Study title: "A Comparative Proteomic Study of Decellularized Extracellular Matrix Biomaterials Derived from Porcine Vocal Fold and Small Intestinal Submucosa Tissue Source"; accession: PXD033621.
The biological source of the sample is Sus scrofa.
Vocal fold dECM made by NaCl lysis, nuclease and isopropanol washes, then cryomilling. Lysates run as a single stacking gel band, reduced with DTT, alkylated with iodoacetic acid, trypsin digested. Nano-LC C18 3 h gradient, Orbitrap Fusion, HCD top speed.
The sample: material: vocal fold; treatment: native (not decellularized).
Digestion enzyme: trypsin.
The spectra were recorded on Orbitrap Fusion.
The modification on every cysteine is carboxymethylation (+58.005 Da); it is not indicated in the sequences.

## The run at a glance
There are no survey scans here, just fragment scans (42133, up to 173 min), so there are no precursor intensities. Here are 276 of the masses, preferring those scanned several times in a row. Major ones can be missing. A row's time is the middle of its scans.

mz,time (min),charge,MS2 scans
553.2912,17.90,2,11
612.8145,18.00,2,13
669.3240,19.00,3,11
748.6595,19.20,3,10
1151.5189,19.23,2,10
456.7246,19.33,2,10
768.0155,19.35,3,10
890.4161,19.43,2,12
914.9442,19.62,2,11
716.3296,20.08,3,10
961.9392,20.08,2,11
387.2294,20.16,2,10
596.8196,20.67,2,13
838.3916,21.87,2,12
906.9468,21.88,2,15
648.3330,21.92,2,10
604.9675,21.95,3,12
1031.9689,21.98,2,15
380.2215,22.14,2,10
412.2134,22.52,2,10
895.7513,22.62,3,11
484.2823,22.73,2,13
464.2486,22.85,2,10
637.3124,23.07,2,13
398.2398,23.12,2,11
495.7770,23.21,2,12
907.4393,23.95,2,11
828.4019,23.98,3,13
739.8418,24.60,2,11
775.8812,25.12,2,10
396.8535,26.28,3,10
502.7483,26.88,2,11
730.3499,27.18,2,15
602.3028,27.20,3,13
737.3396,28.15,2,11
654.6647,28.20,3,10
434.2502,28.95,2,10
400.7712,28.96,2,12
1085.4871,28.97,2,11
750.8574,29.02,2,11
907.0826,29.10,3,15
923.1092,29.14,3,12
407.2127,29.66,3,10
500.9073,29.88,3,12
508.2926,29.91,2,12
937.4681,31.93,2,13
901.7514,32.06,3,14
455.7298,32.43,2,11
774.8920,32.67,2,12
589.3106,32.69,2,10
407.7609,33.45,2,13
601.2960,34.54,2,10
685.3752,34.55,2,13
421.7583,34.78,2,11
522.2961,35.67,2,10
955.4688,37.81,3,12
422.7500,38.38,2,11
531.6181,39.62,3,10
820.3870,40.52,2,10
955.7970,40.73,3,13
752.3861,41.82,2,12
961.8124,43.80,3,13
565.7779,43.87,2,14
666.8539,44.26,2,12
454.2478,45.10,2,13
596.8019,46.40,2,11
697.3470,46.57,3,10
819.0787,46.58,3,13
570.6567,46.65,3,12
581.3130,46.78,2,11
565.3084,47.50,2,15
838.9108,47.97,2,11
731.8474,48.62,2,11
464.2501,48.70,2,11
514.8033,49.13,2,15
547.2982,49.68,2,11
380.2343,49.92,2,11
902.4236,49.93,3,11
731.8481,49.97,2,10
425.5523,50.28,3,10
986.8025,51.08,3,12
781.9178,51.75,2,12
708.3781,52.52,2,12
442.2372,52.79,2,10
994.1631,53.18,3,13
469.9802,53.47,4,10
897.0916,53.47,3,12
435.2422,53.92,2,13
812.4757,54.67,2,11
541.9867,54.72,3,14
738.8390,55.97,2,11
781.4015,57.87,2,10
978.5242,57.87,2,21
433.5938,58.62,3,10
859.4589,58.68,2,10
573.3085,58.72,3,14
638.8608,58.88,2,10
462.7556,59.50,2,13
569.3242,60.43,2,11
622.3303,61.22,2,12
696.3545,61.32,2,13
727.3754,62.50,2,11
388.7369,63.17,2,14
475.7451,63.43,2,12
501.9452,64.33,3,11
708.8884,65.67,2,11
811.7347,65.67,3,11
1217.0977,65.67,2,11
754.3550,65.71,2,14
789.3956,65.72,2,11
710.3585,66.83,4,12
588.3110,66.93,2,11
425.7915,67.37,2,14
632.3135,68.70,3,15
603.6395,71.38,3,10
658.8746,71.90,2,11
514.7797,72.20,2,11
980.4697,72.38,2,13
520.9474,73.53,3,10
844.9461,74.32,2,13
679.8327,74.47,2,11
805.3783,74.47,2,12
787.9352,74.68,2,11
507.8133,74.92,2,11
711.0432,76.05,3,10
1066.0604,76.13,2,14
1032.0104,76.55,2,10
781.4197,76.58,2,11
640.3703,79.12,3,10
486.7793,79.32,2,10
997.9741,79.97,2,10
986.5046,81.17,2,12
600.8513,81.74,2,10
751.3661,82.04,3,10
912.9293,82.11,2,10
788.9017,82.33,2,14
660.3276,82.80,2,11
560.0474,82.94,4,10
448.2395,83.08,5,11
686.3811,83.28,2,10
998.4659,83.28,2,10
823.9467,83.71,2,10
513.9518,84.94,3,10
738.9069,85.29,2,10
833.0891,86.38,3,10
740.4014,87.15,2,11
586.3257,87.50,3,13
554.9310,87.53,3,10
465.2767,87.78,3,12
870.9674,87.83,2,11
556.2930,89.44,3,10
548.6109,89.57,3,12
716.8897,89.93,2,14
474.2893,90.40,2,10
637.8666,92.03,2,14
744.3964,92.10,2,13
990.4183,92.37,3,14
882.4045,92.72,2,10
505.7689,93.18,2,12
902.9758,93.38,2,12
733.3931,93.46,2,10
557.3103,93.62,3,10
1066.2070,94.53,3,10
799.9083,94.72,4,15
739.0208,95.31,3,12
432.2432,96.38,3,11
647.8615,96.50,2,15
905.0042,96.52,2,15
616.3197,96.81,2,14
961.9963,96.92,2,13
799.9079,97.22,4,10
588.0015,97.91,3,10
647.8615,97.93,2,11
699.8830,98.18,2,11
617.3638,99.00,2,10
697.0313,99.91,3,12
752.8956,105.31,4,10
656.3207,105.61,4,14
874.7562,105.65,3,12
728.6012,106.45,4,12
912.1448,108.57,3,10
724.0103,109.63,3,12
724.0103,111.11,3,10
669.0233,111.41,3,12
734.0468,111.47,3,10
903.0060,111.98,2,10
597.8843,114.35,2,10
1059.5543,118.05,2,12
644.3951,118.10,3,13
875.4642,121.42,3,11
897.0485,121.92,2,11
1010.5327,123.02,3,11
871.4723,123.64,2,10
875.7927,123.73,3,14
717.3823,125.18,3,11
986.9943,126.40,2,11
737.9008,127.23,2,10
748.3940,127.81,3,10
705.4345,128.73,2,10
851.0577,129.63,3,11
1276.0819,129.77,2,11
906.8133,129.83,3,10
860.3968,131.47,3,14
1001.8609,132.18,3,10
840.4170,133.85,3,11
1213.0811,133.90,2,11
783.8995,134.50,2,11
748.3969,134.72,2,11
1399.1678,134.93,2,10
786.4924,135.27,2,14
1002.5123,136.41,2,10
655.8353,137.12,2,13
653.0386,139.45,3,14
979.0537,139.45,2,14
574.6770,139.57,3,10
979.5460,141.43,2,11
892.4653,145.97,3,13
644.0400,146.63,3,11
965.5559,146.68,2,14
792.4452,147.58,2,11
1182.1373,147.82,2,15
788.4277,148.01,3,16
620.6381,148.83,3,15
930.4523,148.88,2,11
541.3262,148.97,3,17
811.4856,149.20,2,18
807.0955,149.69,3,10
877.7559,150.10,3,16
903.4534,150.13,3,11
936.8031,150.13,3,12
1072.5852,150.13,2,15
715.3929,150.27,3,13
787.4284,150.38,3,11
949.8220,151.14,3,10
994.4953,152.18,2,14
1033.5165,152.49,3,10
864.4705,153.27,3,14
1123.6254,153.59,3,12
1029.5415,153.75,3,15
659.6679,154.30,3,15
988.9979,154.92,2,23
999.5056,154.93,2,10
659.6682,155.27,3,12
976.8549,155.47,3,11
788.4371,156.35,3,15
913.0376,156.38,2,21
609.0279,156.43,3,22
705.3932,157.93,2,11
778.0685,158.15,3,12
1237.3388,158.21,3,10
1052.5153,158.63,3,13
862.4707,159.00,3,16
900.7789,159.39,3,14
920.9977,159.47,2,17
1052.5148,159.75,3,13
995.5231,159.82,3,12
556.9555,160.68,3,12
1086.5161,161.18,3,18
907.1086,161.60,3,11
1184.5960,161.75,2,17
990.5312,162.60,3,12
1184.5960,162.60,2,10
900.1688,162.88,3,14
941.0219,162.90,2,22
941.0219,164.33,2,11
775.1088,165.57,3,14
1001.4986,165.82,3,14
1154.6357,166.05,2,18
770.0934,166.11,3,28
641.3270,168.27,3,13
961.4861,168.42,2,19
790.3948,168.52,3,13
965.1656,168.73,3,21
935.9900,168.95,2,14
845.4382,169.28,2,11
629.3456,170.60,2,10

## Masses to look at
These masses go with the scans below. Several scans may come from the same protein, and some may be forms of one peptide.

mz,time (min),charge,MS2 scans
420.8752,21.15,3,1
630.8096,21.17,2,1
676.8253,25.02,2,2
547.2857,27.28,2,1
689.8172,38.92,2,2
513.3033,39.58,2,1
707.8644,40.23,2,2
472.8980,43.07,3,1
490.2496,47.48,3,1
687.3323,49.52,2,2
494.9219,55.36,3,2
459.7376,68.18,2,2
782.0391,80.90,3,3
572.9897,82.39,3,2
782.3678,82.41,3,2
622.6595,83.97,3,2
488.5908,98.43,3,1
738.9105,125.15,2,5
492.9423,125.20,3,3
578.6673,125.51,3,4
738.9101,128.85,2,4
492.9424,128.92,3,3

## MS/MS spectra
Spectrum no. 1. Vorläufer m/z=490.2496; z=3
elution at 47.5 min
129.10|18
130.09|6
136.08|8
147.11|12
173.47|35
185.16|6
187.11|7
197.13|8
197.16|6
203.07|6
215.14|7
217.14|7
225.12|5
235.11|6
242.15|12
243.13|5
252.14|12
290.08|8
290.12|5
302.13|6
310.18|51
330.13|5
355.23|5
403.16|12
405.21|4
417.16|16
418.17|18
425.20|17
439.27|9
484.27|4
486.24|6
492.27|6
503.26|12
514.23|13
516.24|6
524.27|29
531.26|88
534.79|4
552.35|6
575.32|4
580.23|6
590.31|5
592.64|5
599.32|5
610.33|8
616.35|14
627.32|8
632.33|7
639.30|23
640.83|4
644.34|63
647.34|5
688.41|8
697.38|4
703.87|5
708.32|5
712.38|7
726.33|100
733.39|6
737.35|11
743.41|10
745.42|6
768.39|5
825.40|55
Call: KCQILVSDVDYK
Match probability: 0.99
Explained peaks: 147.11 = y1, 310.18 = y2, 425.20 = y3, 524.27 = y4, 639.30 = y5, 726.33 = y6, 825.40 = y7, 290.12 = b2, 418.17 = b3, 531.26 = b4, 644.34 = b5, 743.41 = b6, 129.10 = y1-H2O, 130.09 = y1-NH3, 708.32 = y6-H2O, 514.23 = b4-NH3, 627.32 = b5-NH3, 503.26 = a4, 616.35 = a5, 187.11 = internal VS, 203.07 = internal SD, 242.15 = internal QI, 290.08 = internal CQ, 302.13 = internal VSD, 330.13 = internal DVD, 355.23 = internal QIL, 403.16 = internal CQI, 417.16 = internal SDVD, 136.08 = Y immonium

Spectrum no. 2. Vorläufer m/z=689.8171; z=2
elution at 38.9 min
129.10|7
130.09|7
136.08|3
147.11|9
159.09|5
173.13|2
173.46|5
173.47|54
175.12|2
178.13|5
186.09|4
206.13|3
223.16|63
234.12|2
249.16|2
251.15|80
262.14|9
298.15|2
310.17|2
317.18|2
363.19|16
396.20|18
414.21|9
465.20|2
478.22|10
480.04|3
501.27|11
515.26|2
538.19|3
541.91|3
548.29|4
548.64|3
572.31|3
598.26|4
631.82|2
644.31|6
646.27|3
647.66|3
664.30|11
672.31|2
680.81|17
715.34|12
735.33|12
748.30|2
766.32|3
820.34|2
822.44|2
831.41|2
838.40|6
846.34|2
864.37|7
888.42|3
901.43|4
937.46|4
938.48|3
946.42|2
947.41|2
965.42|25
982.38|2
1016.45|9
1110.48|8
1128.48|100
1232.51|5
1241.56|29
Call: HLYTEAWDTDK
Match probability: 0.99
Explained peaks: 147.11 = y1, 262.14 = y2, 363.19 = y3, 478.22 = y4, 664.30 = y5, 735.33 = y6, 864.37 = y7, 965.42 = y8, 1128.48 = y9, 1241.56 = y10, 251.15 = b2, 414.21 = b3, 515.26 = b4, 644.31 = b5, 715.34 = b6, 901.43 = b7, 1016.45 = b8, 1232.51 = b10, 129.10 = y1-H2O, 130.09 = y1-NH3, 947.41 = y8-H2O, 1110.48 = y9-H2O, 396.20 = b3-H2O, 223.16 = a2, 680.81 = prec-H2O++, 465.20 = internal YTEA, 136.08 = Y immonium, 159.09 = W immonium

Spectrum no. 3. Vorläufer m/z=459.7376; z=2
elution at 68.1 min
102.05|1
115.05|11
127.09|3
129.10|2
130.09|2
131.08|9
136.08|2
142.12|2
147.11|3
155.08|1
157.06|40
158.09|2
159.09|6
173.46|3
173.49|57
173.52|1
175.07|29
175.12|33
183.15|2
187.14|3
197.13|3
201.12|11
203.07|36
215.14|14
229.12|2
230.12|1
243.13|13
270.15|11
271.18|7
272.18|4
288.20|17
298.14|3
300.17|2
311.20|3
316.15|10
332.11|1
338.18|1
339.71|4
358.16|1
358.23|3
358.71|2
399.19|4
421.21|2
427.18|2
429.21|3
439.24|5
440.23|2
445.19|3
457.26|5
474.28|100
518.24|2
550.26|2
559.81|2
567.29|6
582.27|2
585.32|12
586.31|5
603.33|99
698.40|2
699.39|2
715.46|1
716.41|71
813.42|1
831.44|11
Call: SDLEWLR
Match probability: 0.99
Explained peaks: 175.12 = y1, 288.20 = y2, 474.28 = y3, 603.33 = y4, 716.41 = y5, 358.71 = y5++, 831.44 = y6, 203.07 = b2, 316.15 = b3, 445.19 = b4, 158.09 = y1-NH3, 271.18 = y2-NH3, 457.26 = y3-NH3, 585.32 = y4-H2O, 698.40 = y5-H2O, 699.39 = y5-NH3, 813.42 = y6-H2O, 298.14 = b3-H2O, 427.18 = b4-H2O, 175.07 = a2, 201.12 = internal DL-CO, 215.14 = internal LE-CO, 229.12 = internal DL, 243.13 = internal LE, 272.18 = internal WL-CO, 300.17 = internal WL, 358.16 = internal DLE, 429.21 = internal LEW, 102.05 = E immonium, 159.09 = W immonium

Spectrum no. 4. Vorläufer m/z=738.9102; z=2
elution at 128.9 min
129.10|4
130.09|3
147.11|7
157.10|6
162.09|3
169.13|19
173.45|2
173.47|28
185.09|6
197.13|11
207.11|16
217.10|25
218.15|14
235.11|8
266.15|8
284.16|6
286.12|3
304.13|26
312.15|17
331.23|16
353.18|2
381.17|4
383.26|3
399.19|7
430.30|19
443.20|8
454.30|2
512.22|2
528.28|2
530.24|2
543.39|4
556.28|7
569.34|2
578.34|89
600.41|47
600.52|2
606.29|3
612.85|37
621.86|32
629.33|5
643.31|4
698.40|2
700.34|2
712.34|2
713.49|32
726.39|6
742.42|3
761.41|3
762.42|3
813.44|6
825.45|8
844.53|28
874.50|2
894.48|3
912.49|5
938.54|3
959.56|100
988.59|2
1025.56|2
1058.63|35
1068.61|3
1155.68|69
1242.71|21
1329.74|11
Call: FSSPVDMLGIVLAK
Match probability: 0.99
Explained peaks: 147.11 = y1, 218.15 = y2, 331.23 = y3, 430.30 = y4, 543.39 = y5, 600.41 = y6, 713.49 = y7, 844.53 = y8, 959.56 = y9, 1058.63 = y10, 1155.68 = y11, 578.34 = y11++, 1242.71 = y12, 621.86 = y12++, 1329.74 = y13, 235.11 = b2, 129.10 = y1-H2O, 130.09 = y1-NH3, 569.34 = y11-H2O++, 612.85 = y12-H2O++, 217.10 = b2-H2O, 304.13 = b3-H2O, 207.11 = a2, 157.10 = internal SP-CO, 169.13 = internal PV-CO, 185.09 = internal SP, 197.13 = internal PV, 266.15 = internal SPV-H2O, 284.16 = internal SPV, 312.15 = internal PVD, 383.26 = internal LGIV, 399.19 = internal SPVD, 443.20 = internal PVDM, 556.28 = internal PVDML

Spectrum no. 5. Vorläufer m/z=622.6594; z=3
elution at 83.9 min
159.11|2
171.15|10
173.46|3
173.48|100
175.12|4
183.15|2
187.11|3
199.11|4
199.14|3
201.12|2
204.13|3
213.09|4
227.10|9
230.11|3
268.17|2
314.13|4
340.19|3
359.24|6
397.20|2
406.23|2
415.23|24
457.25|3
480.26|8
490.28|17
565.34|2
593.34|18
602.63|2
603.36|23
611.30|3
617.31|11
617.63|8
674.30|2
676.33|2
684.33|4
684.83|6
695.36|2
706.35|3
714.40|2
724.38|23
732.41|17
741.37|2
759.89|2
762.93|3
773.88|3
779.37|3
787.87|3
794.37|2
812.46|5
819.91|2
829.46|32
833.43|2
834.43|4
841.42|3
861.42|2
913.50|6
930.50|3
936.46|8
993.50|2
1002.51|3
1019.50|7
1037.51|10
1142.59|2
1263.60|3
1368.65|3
Call: TQIHIMPDTPEIMLAR
Match probability: 0.99
Explained peaks: 175.12 = y1, 359.24 = y3, 490.28 = y4, 603.36 = y5, 732.41 = y6, 829.46 = y7, 415.23 = y7++, 1142.59 = y10, 230.11 = b2, 480.26 = b4, 593.34 = b5, 724.38 = b6, 936.46 = b8, 1037.51 = b9, 1263.60 = b11, 714.40 = y6-H2O, 406.23 = y7-H2O++, 213.09 = b2-NH3, 1019.50 = b9-H2O, 199.11 = internal TP, 227.10 = internal PE, 314.13 = internal PDT, 340.19 = internal PEI

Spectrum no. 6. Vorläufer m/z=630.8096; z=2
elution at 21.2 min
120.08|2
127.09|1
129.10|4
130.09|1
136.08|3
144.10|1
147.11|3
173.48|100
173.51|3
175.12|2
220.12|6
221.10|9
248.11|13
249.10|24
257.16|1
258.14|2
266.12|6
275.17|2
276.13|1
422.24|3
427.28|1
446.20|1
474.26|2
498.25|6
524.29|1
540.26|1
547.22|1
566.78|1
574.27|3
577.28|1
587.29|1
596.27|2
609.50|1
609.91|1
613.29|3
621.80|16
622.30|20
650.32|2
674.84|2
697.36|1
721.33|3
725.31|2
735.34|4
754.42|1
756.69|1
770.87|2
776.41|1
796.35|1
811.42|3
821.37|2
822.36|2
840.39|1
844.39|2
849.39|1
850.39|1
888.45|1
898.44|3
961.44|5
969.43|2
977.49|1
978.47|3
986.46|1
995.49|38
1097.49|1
Call: QHPSNFQFQK
Match probability: 0.99
Explained peaks: 147.11 = y1, 275.17 = y2, 422.24 = y3, 697.36 = y5, 811.42 = y6, 898.44 = y7, 995.49 = y8, 498.25 = y8++, 566.78 = y9++, 266.12 = b2, 986.46 = b8, 129.10 = y1-H2O, 130.09 = y1-NH3, 257.16 = y2-H2O, 258.14 = y2-NH3, 977.49 = y8-H2O, 978.47 = y8-NH3, 248.11 = b2-H2O, 249.10 = b2-NH3, 547.22 = b5-NH3, 821.37 = b7-H2O, 822.36 = b7-NH3, 969.43 = b8-NH3, 1097.49 = b9-NH3, 621.80 = prec-H2O++, 622.30 = prec-NH3++, 446.20 = internal PSNF, 574.27 = internal PSNFQ, 721.33 = internal PSNFQF, 120.08 = F immonium

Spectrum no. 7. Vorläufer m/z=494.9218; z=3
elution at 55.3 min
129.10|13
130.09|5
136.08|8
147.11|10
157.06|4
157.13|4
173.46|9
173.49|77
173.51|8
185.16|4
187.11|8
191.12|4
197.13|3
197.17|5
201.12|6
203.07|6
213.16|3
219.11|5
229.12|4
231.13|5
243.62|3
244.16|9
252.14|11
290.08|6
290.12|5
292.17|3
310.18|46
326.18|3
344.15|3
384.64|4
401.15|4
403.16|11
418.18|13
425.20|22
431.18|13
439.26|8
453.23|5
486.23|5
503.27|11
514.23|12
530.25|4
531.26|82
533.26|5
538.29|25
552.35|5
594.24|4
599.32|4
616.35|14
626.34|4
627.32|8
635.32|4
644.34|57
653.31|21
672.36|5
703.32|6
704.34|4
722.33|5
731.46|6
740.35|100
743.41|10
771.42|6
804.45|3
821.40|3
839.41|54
Call: KCQILVSDIDYK
Match probability: 0.99
Explained peaks: 147.11 = y1, 310.18 = y2, 425.20 = y3, 538.29 = y4, 653.31 = y5, 740.35 = y6, 839.41 = y7, 290.12 = b2, 418.18 = b3, 531.26 = b4, 644.34 = b5, 743.41 = b6, 129.10 = y1-H2O, 130.09 = y1-NH3, 292.17 = y2-H2O, 722.33 = y6-H2O, 821.40 = y7-H2O, 401.15 = b3-NH3, 514.23 = b4-NH3, 626.34 = b5-H2O, 627.32 = b5-NH3, 503.27 = a4, 616.35 = a5, 185.16 = internal LV-CO, 187.11 = internal VS, 201.12 = internal DI-CO, 203.07 = internal SD, 213.16 = internal LV, 229.12 = internal DI, 290.08 = internal CQ, 344.15 = internal DID, 403.16 = internal CQI, 431.18 = internal SDID, 136.08 = Y immonium

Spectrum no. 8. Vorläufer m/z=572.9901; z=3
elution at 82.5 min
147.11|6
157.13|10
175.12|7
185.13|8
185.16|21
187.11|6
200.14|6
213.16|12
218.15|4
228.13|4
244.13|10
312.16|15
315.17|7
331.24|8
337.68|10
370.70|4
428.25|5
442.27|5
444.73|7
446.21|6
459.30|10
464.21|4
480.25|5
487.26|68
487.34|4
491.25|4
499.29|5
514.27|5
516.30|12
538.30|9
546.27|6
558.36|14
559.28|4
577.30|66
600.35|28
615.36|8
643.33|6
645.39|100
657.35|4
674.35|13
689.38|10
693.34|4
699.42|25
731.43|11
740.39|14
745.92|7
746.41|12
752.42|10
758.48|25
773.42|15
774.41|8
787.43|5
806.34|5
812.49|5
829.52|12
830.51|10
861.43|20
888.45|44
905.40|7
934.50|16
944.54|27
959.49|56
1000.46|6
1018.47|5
Call: KGYDLPVDAISVQLAK
Match probability: 0.99
Explained peaks: 147.11 = y1, 218.15 = y2, 331.24 = y3, 459.30 = y4, 558.36 = y5, 645.39 = y6, 758.48 = y7, 829.52 = y8, 944.54 = y9, 464.21 = b4, 577.30 = b5, 674.35 = b6, 337.68 = b6++, 773.42 = b7, 888.45 = b8, 444.73 = b8++, 959.49 = b9, 480.25 = b9++, 200.14 = y2-H2O, 442.27 = y4-NH3, 812.49 = y8-NH3, 446.21 = b4-H2O, 559.28 = b5-H2O, 157.13 = internal AI-CO, 185.13 = internal AI, 187.11 = internal SV, 228.13 = internal VQ, 312.16 = internal PVD, 315.17 = internal SVQ, 428.25 = internal ISVQ

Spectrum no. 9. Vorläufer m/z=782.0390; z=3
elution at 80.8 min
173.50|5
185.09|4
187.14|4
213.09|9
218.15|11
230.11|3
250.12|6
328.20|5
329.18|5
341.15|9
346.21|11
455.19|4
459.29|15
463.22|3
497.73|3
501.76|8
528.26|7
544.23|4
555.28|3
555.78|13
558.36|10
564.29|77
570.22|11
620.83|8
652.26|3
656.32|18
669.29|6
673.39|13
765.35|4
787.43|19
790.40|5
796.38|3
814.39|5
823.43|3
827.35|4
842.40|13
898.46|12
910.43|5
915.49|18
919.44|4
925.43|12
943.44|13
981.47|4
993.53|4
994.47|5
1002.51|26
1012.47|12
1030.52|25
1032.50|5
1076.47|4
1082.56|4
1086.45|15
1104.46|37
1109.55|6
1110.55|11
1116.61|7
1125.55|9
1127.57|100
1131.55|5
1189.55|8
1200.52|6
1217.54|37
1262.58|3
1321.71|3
Call: NYLHQWTCLPDQNDVIQAK
Match probability: 0.99
Explained peaks: 218.15 = y2, 346.21 = y3, 459.29 = y4, 558.36 = y5, 673.39 = y6, 787.43 = y7, 915.49 = y8, 1030.52 = y9, 1127.57 = y10, 564.29 = y10++, 620.83 = y11++, 528.26 = b4, 656.32 = b5, 842.40 = b6, 943.44 = b7, 1104.46 = b8, 1217.54 = b9, 328.20 = y3-H2O, 329.18 = y3-NH3, 898.46 = y8-NH3, 1109.55 = y10-H2O, 1110.55 = y10-NH3, 555.28 = y10-H2O++, 555.78 = y10-NH3++, 925.43 = b7-H2O, 463.22 = b7-H2O++, 1086.45 = b8-H2O, 1200.52 = b9-NH3, 250.12 = a2, 814.39 = a6, 1076.47 = a8, 1189.55 = a9, 185.09 = internal PD-CO, 213.09 = internal PD, 341.15 = internal PDQ, 455.19 = internal PDQN, 570.22 = internal PDQND, 669.29 = internal PDQNDV

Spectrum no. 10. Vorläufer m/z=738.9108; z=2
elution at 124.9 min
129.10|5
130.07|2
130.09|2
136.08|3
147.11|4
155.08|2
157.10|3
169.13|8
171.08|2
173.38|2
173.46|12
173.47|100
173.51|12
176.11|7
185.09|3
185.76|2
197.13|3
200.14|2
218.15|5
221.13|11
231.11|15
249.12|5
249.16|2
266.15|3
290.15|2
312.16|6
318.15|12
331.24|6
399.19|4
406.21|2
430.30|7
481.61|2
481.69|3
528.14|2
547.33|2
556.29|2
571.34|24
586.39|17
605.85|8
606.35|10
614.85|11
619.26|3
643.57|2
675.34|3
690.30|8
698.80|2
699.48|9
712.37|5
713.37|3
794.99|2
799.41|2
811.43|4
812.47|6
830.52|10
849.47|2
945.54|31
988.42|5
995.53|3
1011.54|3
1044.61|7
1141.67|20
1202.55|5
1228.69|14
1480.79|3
Call: FTSPVDMLGVVLAK
Match probability: 0.99
Explained peaks: 147.11 = y1, 218.15 = y2, 331.24 = y3, 430.30 = y4, 586.39 = y6, 699.48 = y7, 830.52 = y8, 945.54 = y9, 1044.61 = y10, 1141.67 = y11, 571.34 = y11++, 1228.69 = y12, 614.85 = y12++, 249.12 = b2, 129.10 = y1-H2O, 130.09 = y1-NH3, 200.14 = y2-H2O, 605.85 = y12-H2O++, 231.11 = b2-H2O, 318.15 = b3-H2O, 221.13 = a2, 157.10 = internal GV, 169.13 = internal PV-CO, 185.09 = internal SP, 197.13 = internal PV, 312.16 = internal PVD, 399.19 = internal SPVD, 606.35 = y12-H2O++ isotope

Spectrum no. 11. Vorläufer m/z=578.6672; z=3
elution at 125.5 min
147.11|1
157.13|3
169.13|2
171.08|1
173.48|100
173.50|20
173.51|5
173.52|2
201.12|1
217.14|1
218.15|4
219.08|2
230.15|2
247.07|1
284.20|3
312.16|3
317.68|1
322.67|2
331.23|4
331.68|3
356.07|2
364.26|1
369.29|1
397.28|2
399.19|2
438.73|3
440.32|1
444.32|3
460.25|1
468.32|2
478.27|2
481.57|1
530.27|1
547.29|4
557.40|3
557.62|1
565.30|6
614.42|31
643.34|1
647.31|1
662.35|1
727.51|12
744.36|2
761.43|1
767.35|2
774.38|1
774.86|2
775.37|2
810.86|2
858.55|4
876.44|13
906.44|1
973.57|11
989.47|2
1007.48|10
Call: TKFTSPVDMLGILLAK
Match probability: 0.99
Explained peaks: 147.11 = y1, 218.15 = y2, 331.23 = y3, 444.32 = y4, 557.40 = y5, 614.42 = y6, 727.51 = y7, 364.26 = y7++, 858.55 = y8, 973.57 = y9, 230.15 = b2, 478.27 = b4, 565.30 = b5, 662.35 = b6, 331.68 = b6++, 761.43 = b7, 876.44 = b8, 438.73 = b8++, 1007.48 = b9, 201.12 = y2-NH3, 460.25 = b4-H2O, 547.29 = b5-H2O, 322.67 = b6-H2O++, 989.47 = b9-H2O, 219.08 = internal DM-CO, 247.07 = internal DM, 284.20 = internal LGI, 312.16 = internal PVD, 397.28 = internal LGIL, 399.19 = internal SPVD

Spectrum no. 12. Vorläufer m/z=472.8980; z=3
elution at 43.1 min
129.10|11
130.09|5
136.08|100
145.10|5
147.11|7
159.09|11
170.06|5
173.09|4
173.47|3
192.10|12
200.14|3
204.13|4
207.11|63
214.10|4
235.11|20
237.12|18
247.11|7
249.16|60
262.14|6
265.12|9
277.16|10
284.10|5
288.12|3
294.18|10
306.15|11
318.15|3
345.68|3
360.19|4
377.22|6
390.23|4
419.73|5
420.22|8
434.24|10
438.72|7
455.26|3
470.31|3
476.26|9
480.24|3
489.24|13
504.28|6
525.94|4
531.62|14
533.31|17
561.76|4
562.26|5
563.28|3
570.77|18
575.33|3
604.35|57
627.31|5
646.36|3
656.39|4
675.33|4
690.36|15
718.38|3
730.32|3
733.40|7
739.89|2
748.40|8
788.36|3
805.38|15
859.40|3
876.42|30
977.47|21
Call: YLYTADWNKDK
Match probability: 0.99
Explained peaks: 147.11 = y1, 262.14 = y2, 390.23 = y3, 504.28 = y4, 690.36 = y5, 345.68 = y5++, 805.38 = y6, 876.42 = y7, 438.72 = y7++, 977.47 = y8, 489.24 = y8++, 570.77 = y9++, 627.31 = y10++, 277.16 = b2, 129.10 = y1-H2O, 130.09 = y1-NH3, 788.36 = y6-NH3, 859.40 = y7-NH3, 480.24 = y8-H2O++, 561.76 = y9-H2O++, 249.16 = a2, 145.10 = internal TA-CO, 173.09 = internal TA, 237.12 = internal YT-CO, 247.11 = internal YT-H2O, 265.12 = internal YT, 136.08 = Y immonium, 159.09 = W immonium, 562.26 = y9-H2O++ isotope

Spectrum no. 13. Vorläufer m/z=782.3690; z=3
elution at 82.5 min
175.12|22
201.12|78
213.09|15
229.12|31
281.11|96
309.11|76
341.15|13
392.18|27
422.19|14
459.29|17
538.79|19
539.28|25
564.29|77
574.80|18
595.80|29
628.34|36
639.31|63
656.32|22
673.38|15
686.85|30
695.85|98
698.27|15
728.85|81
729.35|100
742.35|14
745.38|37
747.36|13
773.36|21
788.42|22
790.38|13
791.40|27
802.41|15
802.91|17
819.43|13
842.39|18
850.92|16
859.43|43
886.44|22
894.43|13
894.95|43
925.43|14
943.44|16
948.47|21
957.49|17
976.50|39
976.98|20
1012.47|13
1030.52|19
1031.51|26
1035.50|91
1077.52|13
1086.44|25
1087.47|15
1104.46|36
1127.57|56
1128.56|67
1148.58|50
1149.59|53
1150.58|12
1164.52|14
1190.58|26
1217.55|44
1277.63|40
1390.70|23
Relative to scan 9, the neutral mass is about 0.99 Da heavier. The peaks in common include that scan's b5, b6, b7, b8, b9, y4 and y6. Shifted by that mass: scan 9's y7 to 788.42, y9 to 1031.51, y10 to 1128.56.
Call: NYLHQWTCLPDQN(deam)DVIQAK
Match probability: 0.85
Other possibilities: NYLHQWTCLPDQNDVIQAK at M+1 (0.10)
A deamidated peptide is hard to tell from a heavier isotope of the unmodified one.
Explained peaks (best match): 459.29 = y4, 673.38 = y6, 788.42 = y7, 1031.51 = y9, 1128.56 = y10, 656.32 = b5, 842.39 = b6, 943.44 = b7, 1104.46 = b8, 1217.55 = b9, 201.12 = y2-NH3, 925.43 = b7-H2O, 1086.44 = b8-H2O

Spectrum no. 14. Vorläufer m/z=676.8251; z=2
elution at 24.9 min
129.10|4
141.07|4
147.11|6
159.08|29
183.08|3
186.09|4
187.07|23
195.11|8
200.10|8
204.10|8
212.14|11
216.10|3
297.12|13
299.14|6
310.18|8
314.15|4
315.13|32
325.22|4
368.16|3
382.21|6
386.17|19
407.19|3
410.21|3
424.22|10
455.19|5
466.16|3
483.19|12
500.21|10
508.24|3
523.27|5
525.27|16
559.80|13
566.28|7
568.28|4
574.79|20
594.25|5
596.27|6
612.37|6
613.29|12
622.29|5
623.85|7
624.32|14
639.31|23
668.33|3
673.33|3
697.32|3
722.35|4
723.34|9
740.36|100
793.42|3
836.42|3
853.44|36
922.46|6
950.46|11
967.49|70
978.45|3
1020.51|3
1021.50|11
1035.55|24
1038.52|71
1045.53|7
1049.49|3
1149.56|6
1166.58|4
Call: DAQANITNTNYK
Match probability: 0.99
Explained peaks: 147.11 = y1, 310.18 = y2, 424.22 = y3, 525.27 = y4, 639.31 = y5, 740.36 = y6, 853.44 = y7, 967.49 = y8, 1038.52 = y9, 1166.58 = y10, 187.07 = b2, 315.13 = b3, 386.17 = b4, 500.21 = b5, 613.29 = b6, 129.10 = y1-H2O, 407.19 = y3-NH3, 508.24 = y4-NH3, 622.29 = y5-NH3, 722.35 = y6-H2O, 723.34 = y6-NH3, 836.42 = y7-NH3, 950.46 = y8-NH3, 1020.51 = y9-H2O, 1021.50 = y9-NH3, 1149.56 = y10-NH3, 574.79 = y10-H2O++, 297.12 = b3-H2O, 368.16 = b4-H2O, 483.19 = b5-NH3, 596.27 = b6-NH3, 697.32 = b7-NH3, 159.08 = a2, 186.09 = internal AN, 200.10 = internal AQ, 216.10 = internal TN, 314.15 = internal QAN

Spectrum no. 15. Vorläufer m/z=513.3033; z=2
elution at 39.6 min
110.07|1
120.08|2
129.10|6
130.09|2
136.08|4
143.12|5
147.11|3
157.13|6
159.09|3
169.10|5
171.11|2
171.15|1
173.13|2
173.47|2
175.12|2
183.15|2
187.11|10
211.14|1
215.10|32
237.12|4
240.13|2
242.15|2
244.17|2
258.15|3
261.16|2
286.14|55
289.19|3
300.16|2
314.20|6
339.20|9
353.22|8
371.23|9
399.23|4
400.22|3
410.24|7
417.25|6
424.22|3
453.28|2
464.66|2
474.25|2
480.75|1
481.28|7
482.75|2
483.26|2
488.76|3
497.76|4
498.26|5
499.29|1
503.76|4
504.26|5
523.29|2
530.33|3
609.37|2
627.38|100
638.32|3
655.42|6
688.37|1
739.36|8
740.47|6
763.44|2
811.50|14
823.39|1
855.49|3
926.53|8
Call: VDAIPIQAAK
Match probability: 0.99
Explained peaks: 147.11 = y1, 289.19 = y3, 417.25 = y4, 530.33 = y5, 627.38 = y6, 314.20 = y6++, 740.47 = y7, 811.50 = y8, 926.53 = y9, 215.10 = b2, 286.14 = b3, 399.23 = b4, 129.10 = y1-H2O, 130.09 = y1-NH3, 400.22 = y4-NH3, 187.11 = a2, 258.15 = a3, 371.23 = a4, 183.15 = internal IP-CO, 211.14 = internal IP, 242.15 = internal IQ, 300.16 = internal DAI, 339.20 = internal PIQ, 410.24 = internal PIQA, 481.28 = internal PIQAA
Likely co-fragmented peptide: DGLTDVYNK (2+, m/z 512.75): 261.16 = y2, 424.22 = y3, 523.29 = y4, 638.32 = y5, 739.36 = y6

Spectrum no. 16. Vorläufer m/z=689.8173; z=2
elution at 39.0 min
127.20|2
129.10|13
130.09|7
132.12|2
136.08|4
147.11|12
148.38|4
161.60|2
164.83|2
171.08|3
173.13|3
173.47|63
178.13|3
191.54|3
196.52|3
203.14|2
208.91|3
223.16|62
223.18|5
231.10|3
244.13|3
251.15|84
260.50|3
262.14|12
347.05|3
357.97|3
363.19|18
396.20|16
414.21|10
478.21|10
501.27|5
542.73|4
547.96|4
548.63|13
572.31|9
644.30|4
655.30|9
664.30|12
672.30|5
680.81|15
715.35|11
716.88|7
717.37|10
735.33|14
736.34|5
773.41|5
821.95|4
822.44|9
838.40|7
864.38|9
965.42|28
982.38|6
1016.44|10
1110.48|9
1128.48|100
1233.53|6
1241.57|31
Same precursor as scan 2 and at about the same time. Recurring here: scan 2's y3, y4, y5, y6, y7, y8, y9 and y10.
Call: HLYTEAWDTDK
Match probability: 0.99
Explained peaks: 147.11 = y1, 262.14 = y2, 363.19 = y3, 478.21 = y4, 664.30 = y5, 735.33 = y6, 864.38 = y7, 965.42 = y8, 1128.48 = y9, 1241.57 = y10, 251.15 = b2, 414.21 = b3, 644.30 = b5, 715.35 = b6, 1016.44 = b8, 129.10 = y1-H2O, 130.09 = y1-NH3, 244.13 = y2-H2O, 1110.48 = y9-H2O, 396.20 = b3-H2O, 223.16 = a2, 680.81 = prec-H2O++, 231.10 = internal TE, 136.08 = Y immonium

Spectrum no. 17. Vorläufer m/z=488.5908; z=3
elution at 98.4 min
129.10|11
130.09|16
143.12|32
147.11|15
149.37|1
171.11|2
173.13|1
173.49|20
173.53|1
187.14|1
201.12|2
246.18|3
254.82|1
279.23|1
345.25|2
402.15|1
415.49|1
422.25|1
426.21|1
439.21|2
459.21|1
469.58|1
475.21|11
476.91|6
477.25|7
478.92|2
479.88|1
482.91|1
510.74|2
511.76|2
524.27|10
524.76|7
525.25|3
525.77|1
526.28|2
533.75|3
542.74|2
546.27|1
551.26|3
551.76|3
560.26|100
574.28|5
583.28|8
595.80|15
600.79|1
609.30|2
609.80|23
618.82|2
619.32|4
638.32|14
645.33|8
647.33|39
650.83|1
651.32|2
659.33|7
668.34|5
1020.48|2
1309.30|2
Call: GIGWVPIGSVDVVK, carrying a calcium ion in place of two protons (+37.947 Da) at an undetermined site
Match probability: 0.40
Explained peaks: 147.11 = y1, 246.18 = y2, 345.25 = y3, 173.13 = y3++, 525.77 = y10++, 618.82 = y11++, 647.33 = y12++, 469.58 = y13+++, 171.11 = b2, 129.10 = y1-H2O, 130.09 = y1-NH3, 638.32 = y12-H2O++, 143.12 = a2, 482.91 = prec-NH3+++, 526.28 = y10++ isotope

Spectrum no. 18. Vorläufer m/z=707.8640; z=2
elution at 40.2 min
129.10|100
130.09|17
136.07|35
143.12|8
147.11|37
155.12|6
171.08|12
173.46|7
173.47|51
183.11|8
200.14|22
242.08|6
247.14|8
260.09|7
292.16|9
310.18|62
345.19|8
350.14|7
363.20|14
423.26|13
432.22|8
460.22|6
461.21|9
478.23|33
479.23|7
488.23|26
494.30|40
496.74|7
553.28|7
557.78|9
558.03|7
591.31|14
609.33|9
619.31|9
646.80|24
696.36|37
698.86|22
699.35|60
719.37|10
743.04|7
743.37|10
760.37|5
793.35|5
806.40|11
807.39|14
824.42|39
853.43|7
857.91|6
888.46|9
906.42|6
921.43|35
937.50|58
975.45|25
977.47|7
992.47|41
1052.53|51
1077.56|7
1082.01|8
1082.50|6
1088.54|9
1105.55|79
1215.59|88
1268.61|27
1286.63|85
Call: KAYDLQSDAIYK
Match probability: 0.50
Other possibilities: KAYDLQSDALYK (0.50)
Leucine and isoleucine cannot be told apart here.
Explained peaks (best match): 147.11 = y1, 310.18 = y2, 423.26 = y3, 494.30 = y4, 609.33 = y5, 696.36 = y6, 824.42 = y7, 937.50 = y8, 1052.53 = y9, 1215.59 = y10, 1286.63 = y11, 200.14 = b2, 363.20 = b3, 478.23 = b4, 591.31 = b5, 719.37 = b6, 806.40 = b7, 921.43 = b8, 992.47 = b9, 496.74 = b9++, 1105.55 = b10, 553.28 = b10++, 1268.61 = b11, 129.10 = y1-H2O, 130.09 = y1-NH3, 292.16 = y2-H2O, 807.39 = y7-NH3, 183.11 = b2-NH3, 345.19 = b3-H2O, 460.22 = b4-H2O, 975.45 = b9-NH3, 488.23 = b9-NH3++, 1088.54 = b10-NH3, 1077.56 = a10, 698.86 = prec-H2O++, 699.35 = prec-NH3++, 350.14 = internal AYD, 136.07 = Y immonium

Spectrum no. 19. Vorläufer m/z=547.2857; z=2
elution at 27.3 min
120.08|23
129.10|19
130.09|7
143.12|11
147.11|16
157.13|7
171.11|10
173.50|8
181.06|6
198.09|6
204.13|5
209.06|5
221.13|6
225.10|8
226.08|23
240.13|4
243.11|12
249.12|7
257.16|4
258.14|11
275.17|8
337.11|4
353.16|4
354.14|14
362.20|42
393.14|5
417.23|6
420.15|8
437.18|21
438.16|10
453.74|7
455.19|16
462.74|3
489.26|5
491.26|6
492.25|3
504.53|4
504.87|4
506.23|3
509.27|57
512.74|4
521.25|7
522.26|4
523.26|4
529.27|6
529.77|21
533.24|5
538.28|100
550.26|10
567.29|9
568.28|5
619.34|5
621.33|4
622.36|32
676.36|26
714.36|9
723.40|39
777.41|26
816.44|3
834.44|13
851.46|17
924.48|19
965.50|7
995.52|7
Call: QNQTLFSQK
Match probability: 0.99
Explained peaks: 147.11 = y1, 275.17 = y2, 362.20 = y3, 509.27 = y4, 622.36 = y5, 723.40 = y6, 851.46 = y7, 965.50 = y8, 243.11 = b2, 129.10 = y1-H2O, 130.09 = y1-NH3, 257.16 = y2-H2O, 258.14 = y2-NH3, 491.26 = y4-H2O, 834.44 = y7-NH3, 417.23 = y7-H2O++, 225.10 = b2-H2O, 226.08 = b2-NH3, 353.16 = b3-H2O, 354.14 = b3-NH3, 455.19 = b4-NH3, 567.29 = b5-H2O, 568.28 = b5-NH3, 714.36 = b6-H2O, 538.28 = prec-H2O++, 120.08 = F immonium
Likely co-fragmented peptide: VAFTGSTQVGK (2+, m/z 547.80): 171.11 = b2, 204.13 = y2, 619.34 = y6, 676.36 = y7, 777.41 = y8, 924.48 = y9, 995.52 = y10

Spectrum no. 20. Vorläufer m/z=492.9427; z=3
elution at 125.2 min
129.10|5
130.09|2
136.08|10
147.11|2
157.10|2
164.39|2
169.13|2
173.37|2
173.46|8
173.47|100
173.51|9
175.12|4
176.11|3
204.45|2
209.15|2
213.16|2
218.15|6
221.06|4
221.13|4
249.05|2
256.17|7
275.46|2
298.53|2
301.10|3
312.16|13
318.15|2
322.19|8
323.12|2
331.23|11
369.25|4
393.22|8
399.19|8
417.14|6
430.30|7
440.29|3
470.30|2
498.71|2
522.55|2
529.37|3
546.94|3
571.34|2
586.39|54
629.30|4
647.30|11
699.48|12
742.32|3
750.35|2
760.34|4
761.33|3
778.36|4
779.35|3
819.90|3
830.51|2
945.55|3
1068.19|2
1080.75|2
Same neutral mass as scan 10, at another charge and at about the same time. Shared peaks include scan 10's y2, y3, y4, y6, y7, y8, y9 and y11++.
Call: FTSPVDMLGVVLAK
Match probability: 0.99
Explained peaks: 147.11 = y1, 218.15 = y2, 331.23 = y3, 430.30 = y4, 529.37 = y5, 586.39 = y6, 699.48 = y7, 830.51 = y8, 945.55 = y9, 571.34 = y11++, 647.30 = b6, 129.10 = y1-H2O, 130.09 = y1-NH3, 318.15 = b3-H2O, 629.30 = b6-H2O, 760.34 = b7-H2O, 221.13 = a2, 256.17 = internal GVV, 312.16 = internal PVD, 369.25 = internal LGVV, 399.19 = internal SPVD

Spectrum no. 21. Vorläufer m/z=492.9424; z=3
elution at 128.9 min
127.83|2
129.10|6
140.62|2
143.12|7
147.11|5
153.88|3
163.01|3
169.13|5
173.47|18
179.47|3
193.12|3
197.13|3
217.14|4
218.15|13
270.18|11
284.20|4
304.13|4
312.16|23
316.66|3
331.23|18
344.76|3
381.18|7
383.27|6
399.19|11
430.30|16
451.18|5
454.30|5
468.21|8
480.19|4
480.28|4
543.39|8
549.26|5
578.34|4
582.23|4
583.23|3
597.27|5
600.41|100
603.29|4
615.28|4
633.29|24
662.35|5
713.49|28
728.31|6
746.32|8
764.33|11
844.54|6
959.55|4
Same neutral mass as scan 4, in a different charge state and at about the same time. Recurring here: scan 4's y3, y4, y5, y6, y7, y8, y9 and y11++.
Call: FSSPVDMLGIVLAK
Match probability: 0.99
Explained peaks: 147.11 = y1, 218.15 = y2, 331.23 = y3, 430.30 = y4, 543.39 = y5, 600.41 = y6, 713.49 = y7, 844.54 = y8, 959.55 = y9, 480.28 = y9++, 578.34 = y11++, 633.29 = b6, 764.33 = b7, 129.10 = y1-H2O, 304.13 = b3-H2O, 615.28 = b6-H2O, 746.32 = b7-H2O, 169.13 = internal PV-CO, 197.13 = internal PV, 270.18 = internal GIV, 284.20 = internal LGI, 312.16 = internal PVD, 383.27 = internal LGIV, 399.19 = internal SPVD

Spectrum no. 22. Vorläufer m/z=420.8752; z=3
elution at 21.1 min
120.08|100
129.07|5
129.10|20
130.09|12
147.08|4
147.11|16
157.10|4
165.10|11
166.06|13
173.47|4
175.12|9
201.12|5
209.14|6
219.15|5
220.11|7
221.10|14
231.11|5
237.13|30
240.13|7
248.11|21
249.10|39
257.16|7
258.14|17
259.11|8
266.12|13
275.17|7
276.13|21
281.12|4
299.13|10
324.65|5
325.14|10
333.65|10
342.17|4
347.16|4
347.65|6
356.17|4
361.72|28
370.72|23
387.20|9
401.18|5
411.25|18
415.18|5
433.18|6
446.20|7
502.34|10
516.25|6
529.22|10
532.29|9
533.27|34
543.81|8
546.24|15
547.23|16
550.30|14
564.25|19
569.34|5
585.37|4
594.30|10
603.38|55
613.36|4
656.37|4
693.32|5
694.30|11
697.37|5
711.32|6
The same neutral mass as scan 6, in a different charge state and at about the same time. Recurring here: that scan's b2, y1, y2 and y5.
Call: QHPSNFQFQK
Match probability: 0.99
Explained peaks: 147.11 = y1, 275.17 = y2, 550.30 = y4, 697.37 = y5, 266.12 = b2, 564.25 = b5, 711.32 = b6, 356.17 = b6++, 129.10 = y1-H2O, 130.09 = y1-NH3, 257.16 = y2-H2O, 258.14 = y2-NH3, 532.29 = y4-H2O, 533.27 = y4-NH3, 248.11 = b2-H2O, 249.10 = b2-NH3, 433.18 = b4-NH3, 546.24 = b5-H2O, 547.23 = b5-NH3, 694.30 = b6-NH3, 347.16 = b6-H2O++, 347.65 = b6-NH3++, 276.13 = internal FQ, 281.12 = internal PSN-H2O, 299.13 = internal PSN, 446.20 = internal PSNF, 120.08 = F immonium

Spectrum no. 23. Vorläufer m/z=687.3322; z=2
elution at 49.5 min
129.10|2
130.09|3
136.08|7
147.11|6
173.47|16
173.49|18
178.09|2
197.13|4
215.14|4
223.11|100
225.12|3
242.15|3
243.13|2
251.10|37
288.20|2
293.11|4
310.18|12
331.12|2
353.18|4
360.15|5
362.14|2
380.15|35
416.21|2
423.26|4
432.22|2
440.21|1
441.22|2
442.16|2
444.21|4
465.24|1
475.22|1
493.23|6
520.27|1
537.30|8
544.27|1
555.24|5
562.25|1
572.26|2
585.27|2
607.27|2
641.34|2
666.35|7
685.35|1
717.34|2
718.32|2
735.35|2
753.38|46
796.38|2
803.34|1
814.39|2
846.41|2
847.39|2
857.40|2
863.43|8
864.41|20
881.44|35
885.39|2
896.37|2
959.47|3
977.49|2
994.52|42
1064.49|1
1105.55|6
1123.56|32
Call: SYELQSENLYK
Match probability: 0.99
Explained peaks: 147.11 = y1, 310.18 = y2, 423.26 = y3, 537.30 = y4, 666.35 = y5, 753.38 = y6, 881.44 = y7, 441.22 = y7++, 994.52 = y8, 1123.56 = y9, 251.10 = b2, 380.15 = b3, 493.23 = b4, 1064.49 = b9, 129.10 = y1-H2O, 130.09 = y1-NH3, 520.27 = y4-NH3, 863.43 = y7-H2O, 864.41 = y7-NH3, 432.22 = y7-H2O++, 977.49 = y8-NH3, 1105.55 = y9-H2O, 362.14 = b3-H2O, 475.22 = b4-H2O, 223.11 = a2, 465.24 = a4, 215.14 = internal EL-CO, 225.12 = internal EL-H2O, 242.15 = internal LQ, 243.13 = internal EL, 293.11 = internal YE, 331.12 = internal SEN, 444.21 = internal SENL, 136.08 = Y immonium

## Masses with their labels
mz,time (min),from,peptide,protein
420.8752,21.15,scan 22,QHPSNFQFQK,Nebulin isoform 3 (A0A481BBQ7)
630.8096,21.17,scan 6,QHPSNFQFQK,Nebulin isoform 3 (A0A481BBQ7)
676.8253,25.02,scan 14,DAQANITNTNYK,Nebulin isoform 3 (A0A481BBQ7)
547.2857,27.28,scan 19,QNQTLFSQK,Nebulin isoform 3 (A0A481BBQ7)
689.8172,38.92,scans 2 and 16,HLYTEAWDTDK,Nebulin isoform 3 (A0A481BBQ7)
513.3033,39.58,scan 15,VDAIPIQAAK,Nebulin isoform 3 (A0A481BBQ7)
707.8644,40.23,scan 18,KAYDLQSDAIYK (I or L uncertain),Nebulin isoform 3 (A0A481BBQ7)
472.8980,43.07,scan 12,YLYTADWNKDK,Nebulin isoform 3 (A0A481BBQ7)
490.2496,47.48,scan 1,KCQILVSDVDYK,Nebulin isoform 3 (A0A481BBQ7)
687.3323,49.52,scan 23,SYELQSENLYK,Nebulin isoform 3 (A0A481BBQ7)
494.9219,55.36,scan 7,KCQILVSDIDYK,Nebulin isoform 3 (A0A481BBQ7)
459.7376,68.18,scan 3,SDLEWLR,Nebulin isoform 3 (A0A481BBQ7)
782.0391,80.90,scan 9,NYLHQWTCLPDQNDVIQAK,Nebulin isoform 3 (A0A481BBQ7)
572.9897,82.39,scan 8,KGYDLPVDAISVQLAK,Nebulin isoform 3 (A0A481BBQ7)
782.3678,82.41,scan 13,NYLHQWTCLPDQN(deam)DVIQAK,Nebulin isoform 3 (A0A481BBQ7)
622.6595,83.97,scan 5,TQIHIMPDTPEIMLAR,Nebulin isoform 3 (A0A481BBQ7)
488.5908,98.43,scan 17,GIGWVPIGSVDVVK + a calcium ion in place of two protons (+37.947 Da) (site open) (only a guess),"Nebulin isoform 3 (A0A481BBQ7), if the peptide is right"
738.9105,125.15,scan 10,FTSPVDMLGVVLAK,Nebulin isoform 3 (A0A481BBQ7)
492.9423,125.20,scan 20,FTSPVDMLGVVLAK,Nebulin isoform 3 (A0A481BBQ7)
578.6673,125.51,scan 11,TKFTSPVDMLGILLAK,Nebulin isoform 3 (A0A481BBQ7)
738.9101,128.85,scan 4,FSSPVDMLGIVLAK,Nebulin isoform 3 (A0A481BBQ7)
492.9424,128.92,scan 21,FSSPVDMLGIVLAK,Nebulin isoform 3 (A0A481BBQ7)

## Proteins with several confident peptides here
- Scans 1, 2, 3, 4, 5, 6, 7, 8, 9, 10, 11, 12, 13, 14, 15, 16, 18, 19, 20, 21, 22 and 23: 17 peptides of Nebulin isoform 3 (A0A481BBQ7). These scans cover residues 2098-2109, 2177-2186, 2206-2216, 2233-2241, 2253-2268, 2328-2341, 2354-2372, 2374-2391, 2585-2596, 2703-2718, 2814-2827, 2988-2997, 3071-3082, 3102-3113, 3178-3188 and 3298-3313 of its 6704 residues. Scan 17 may belong here too.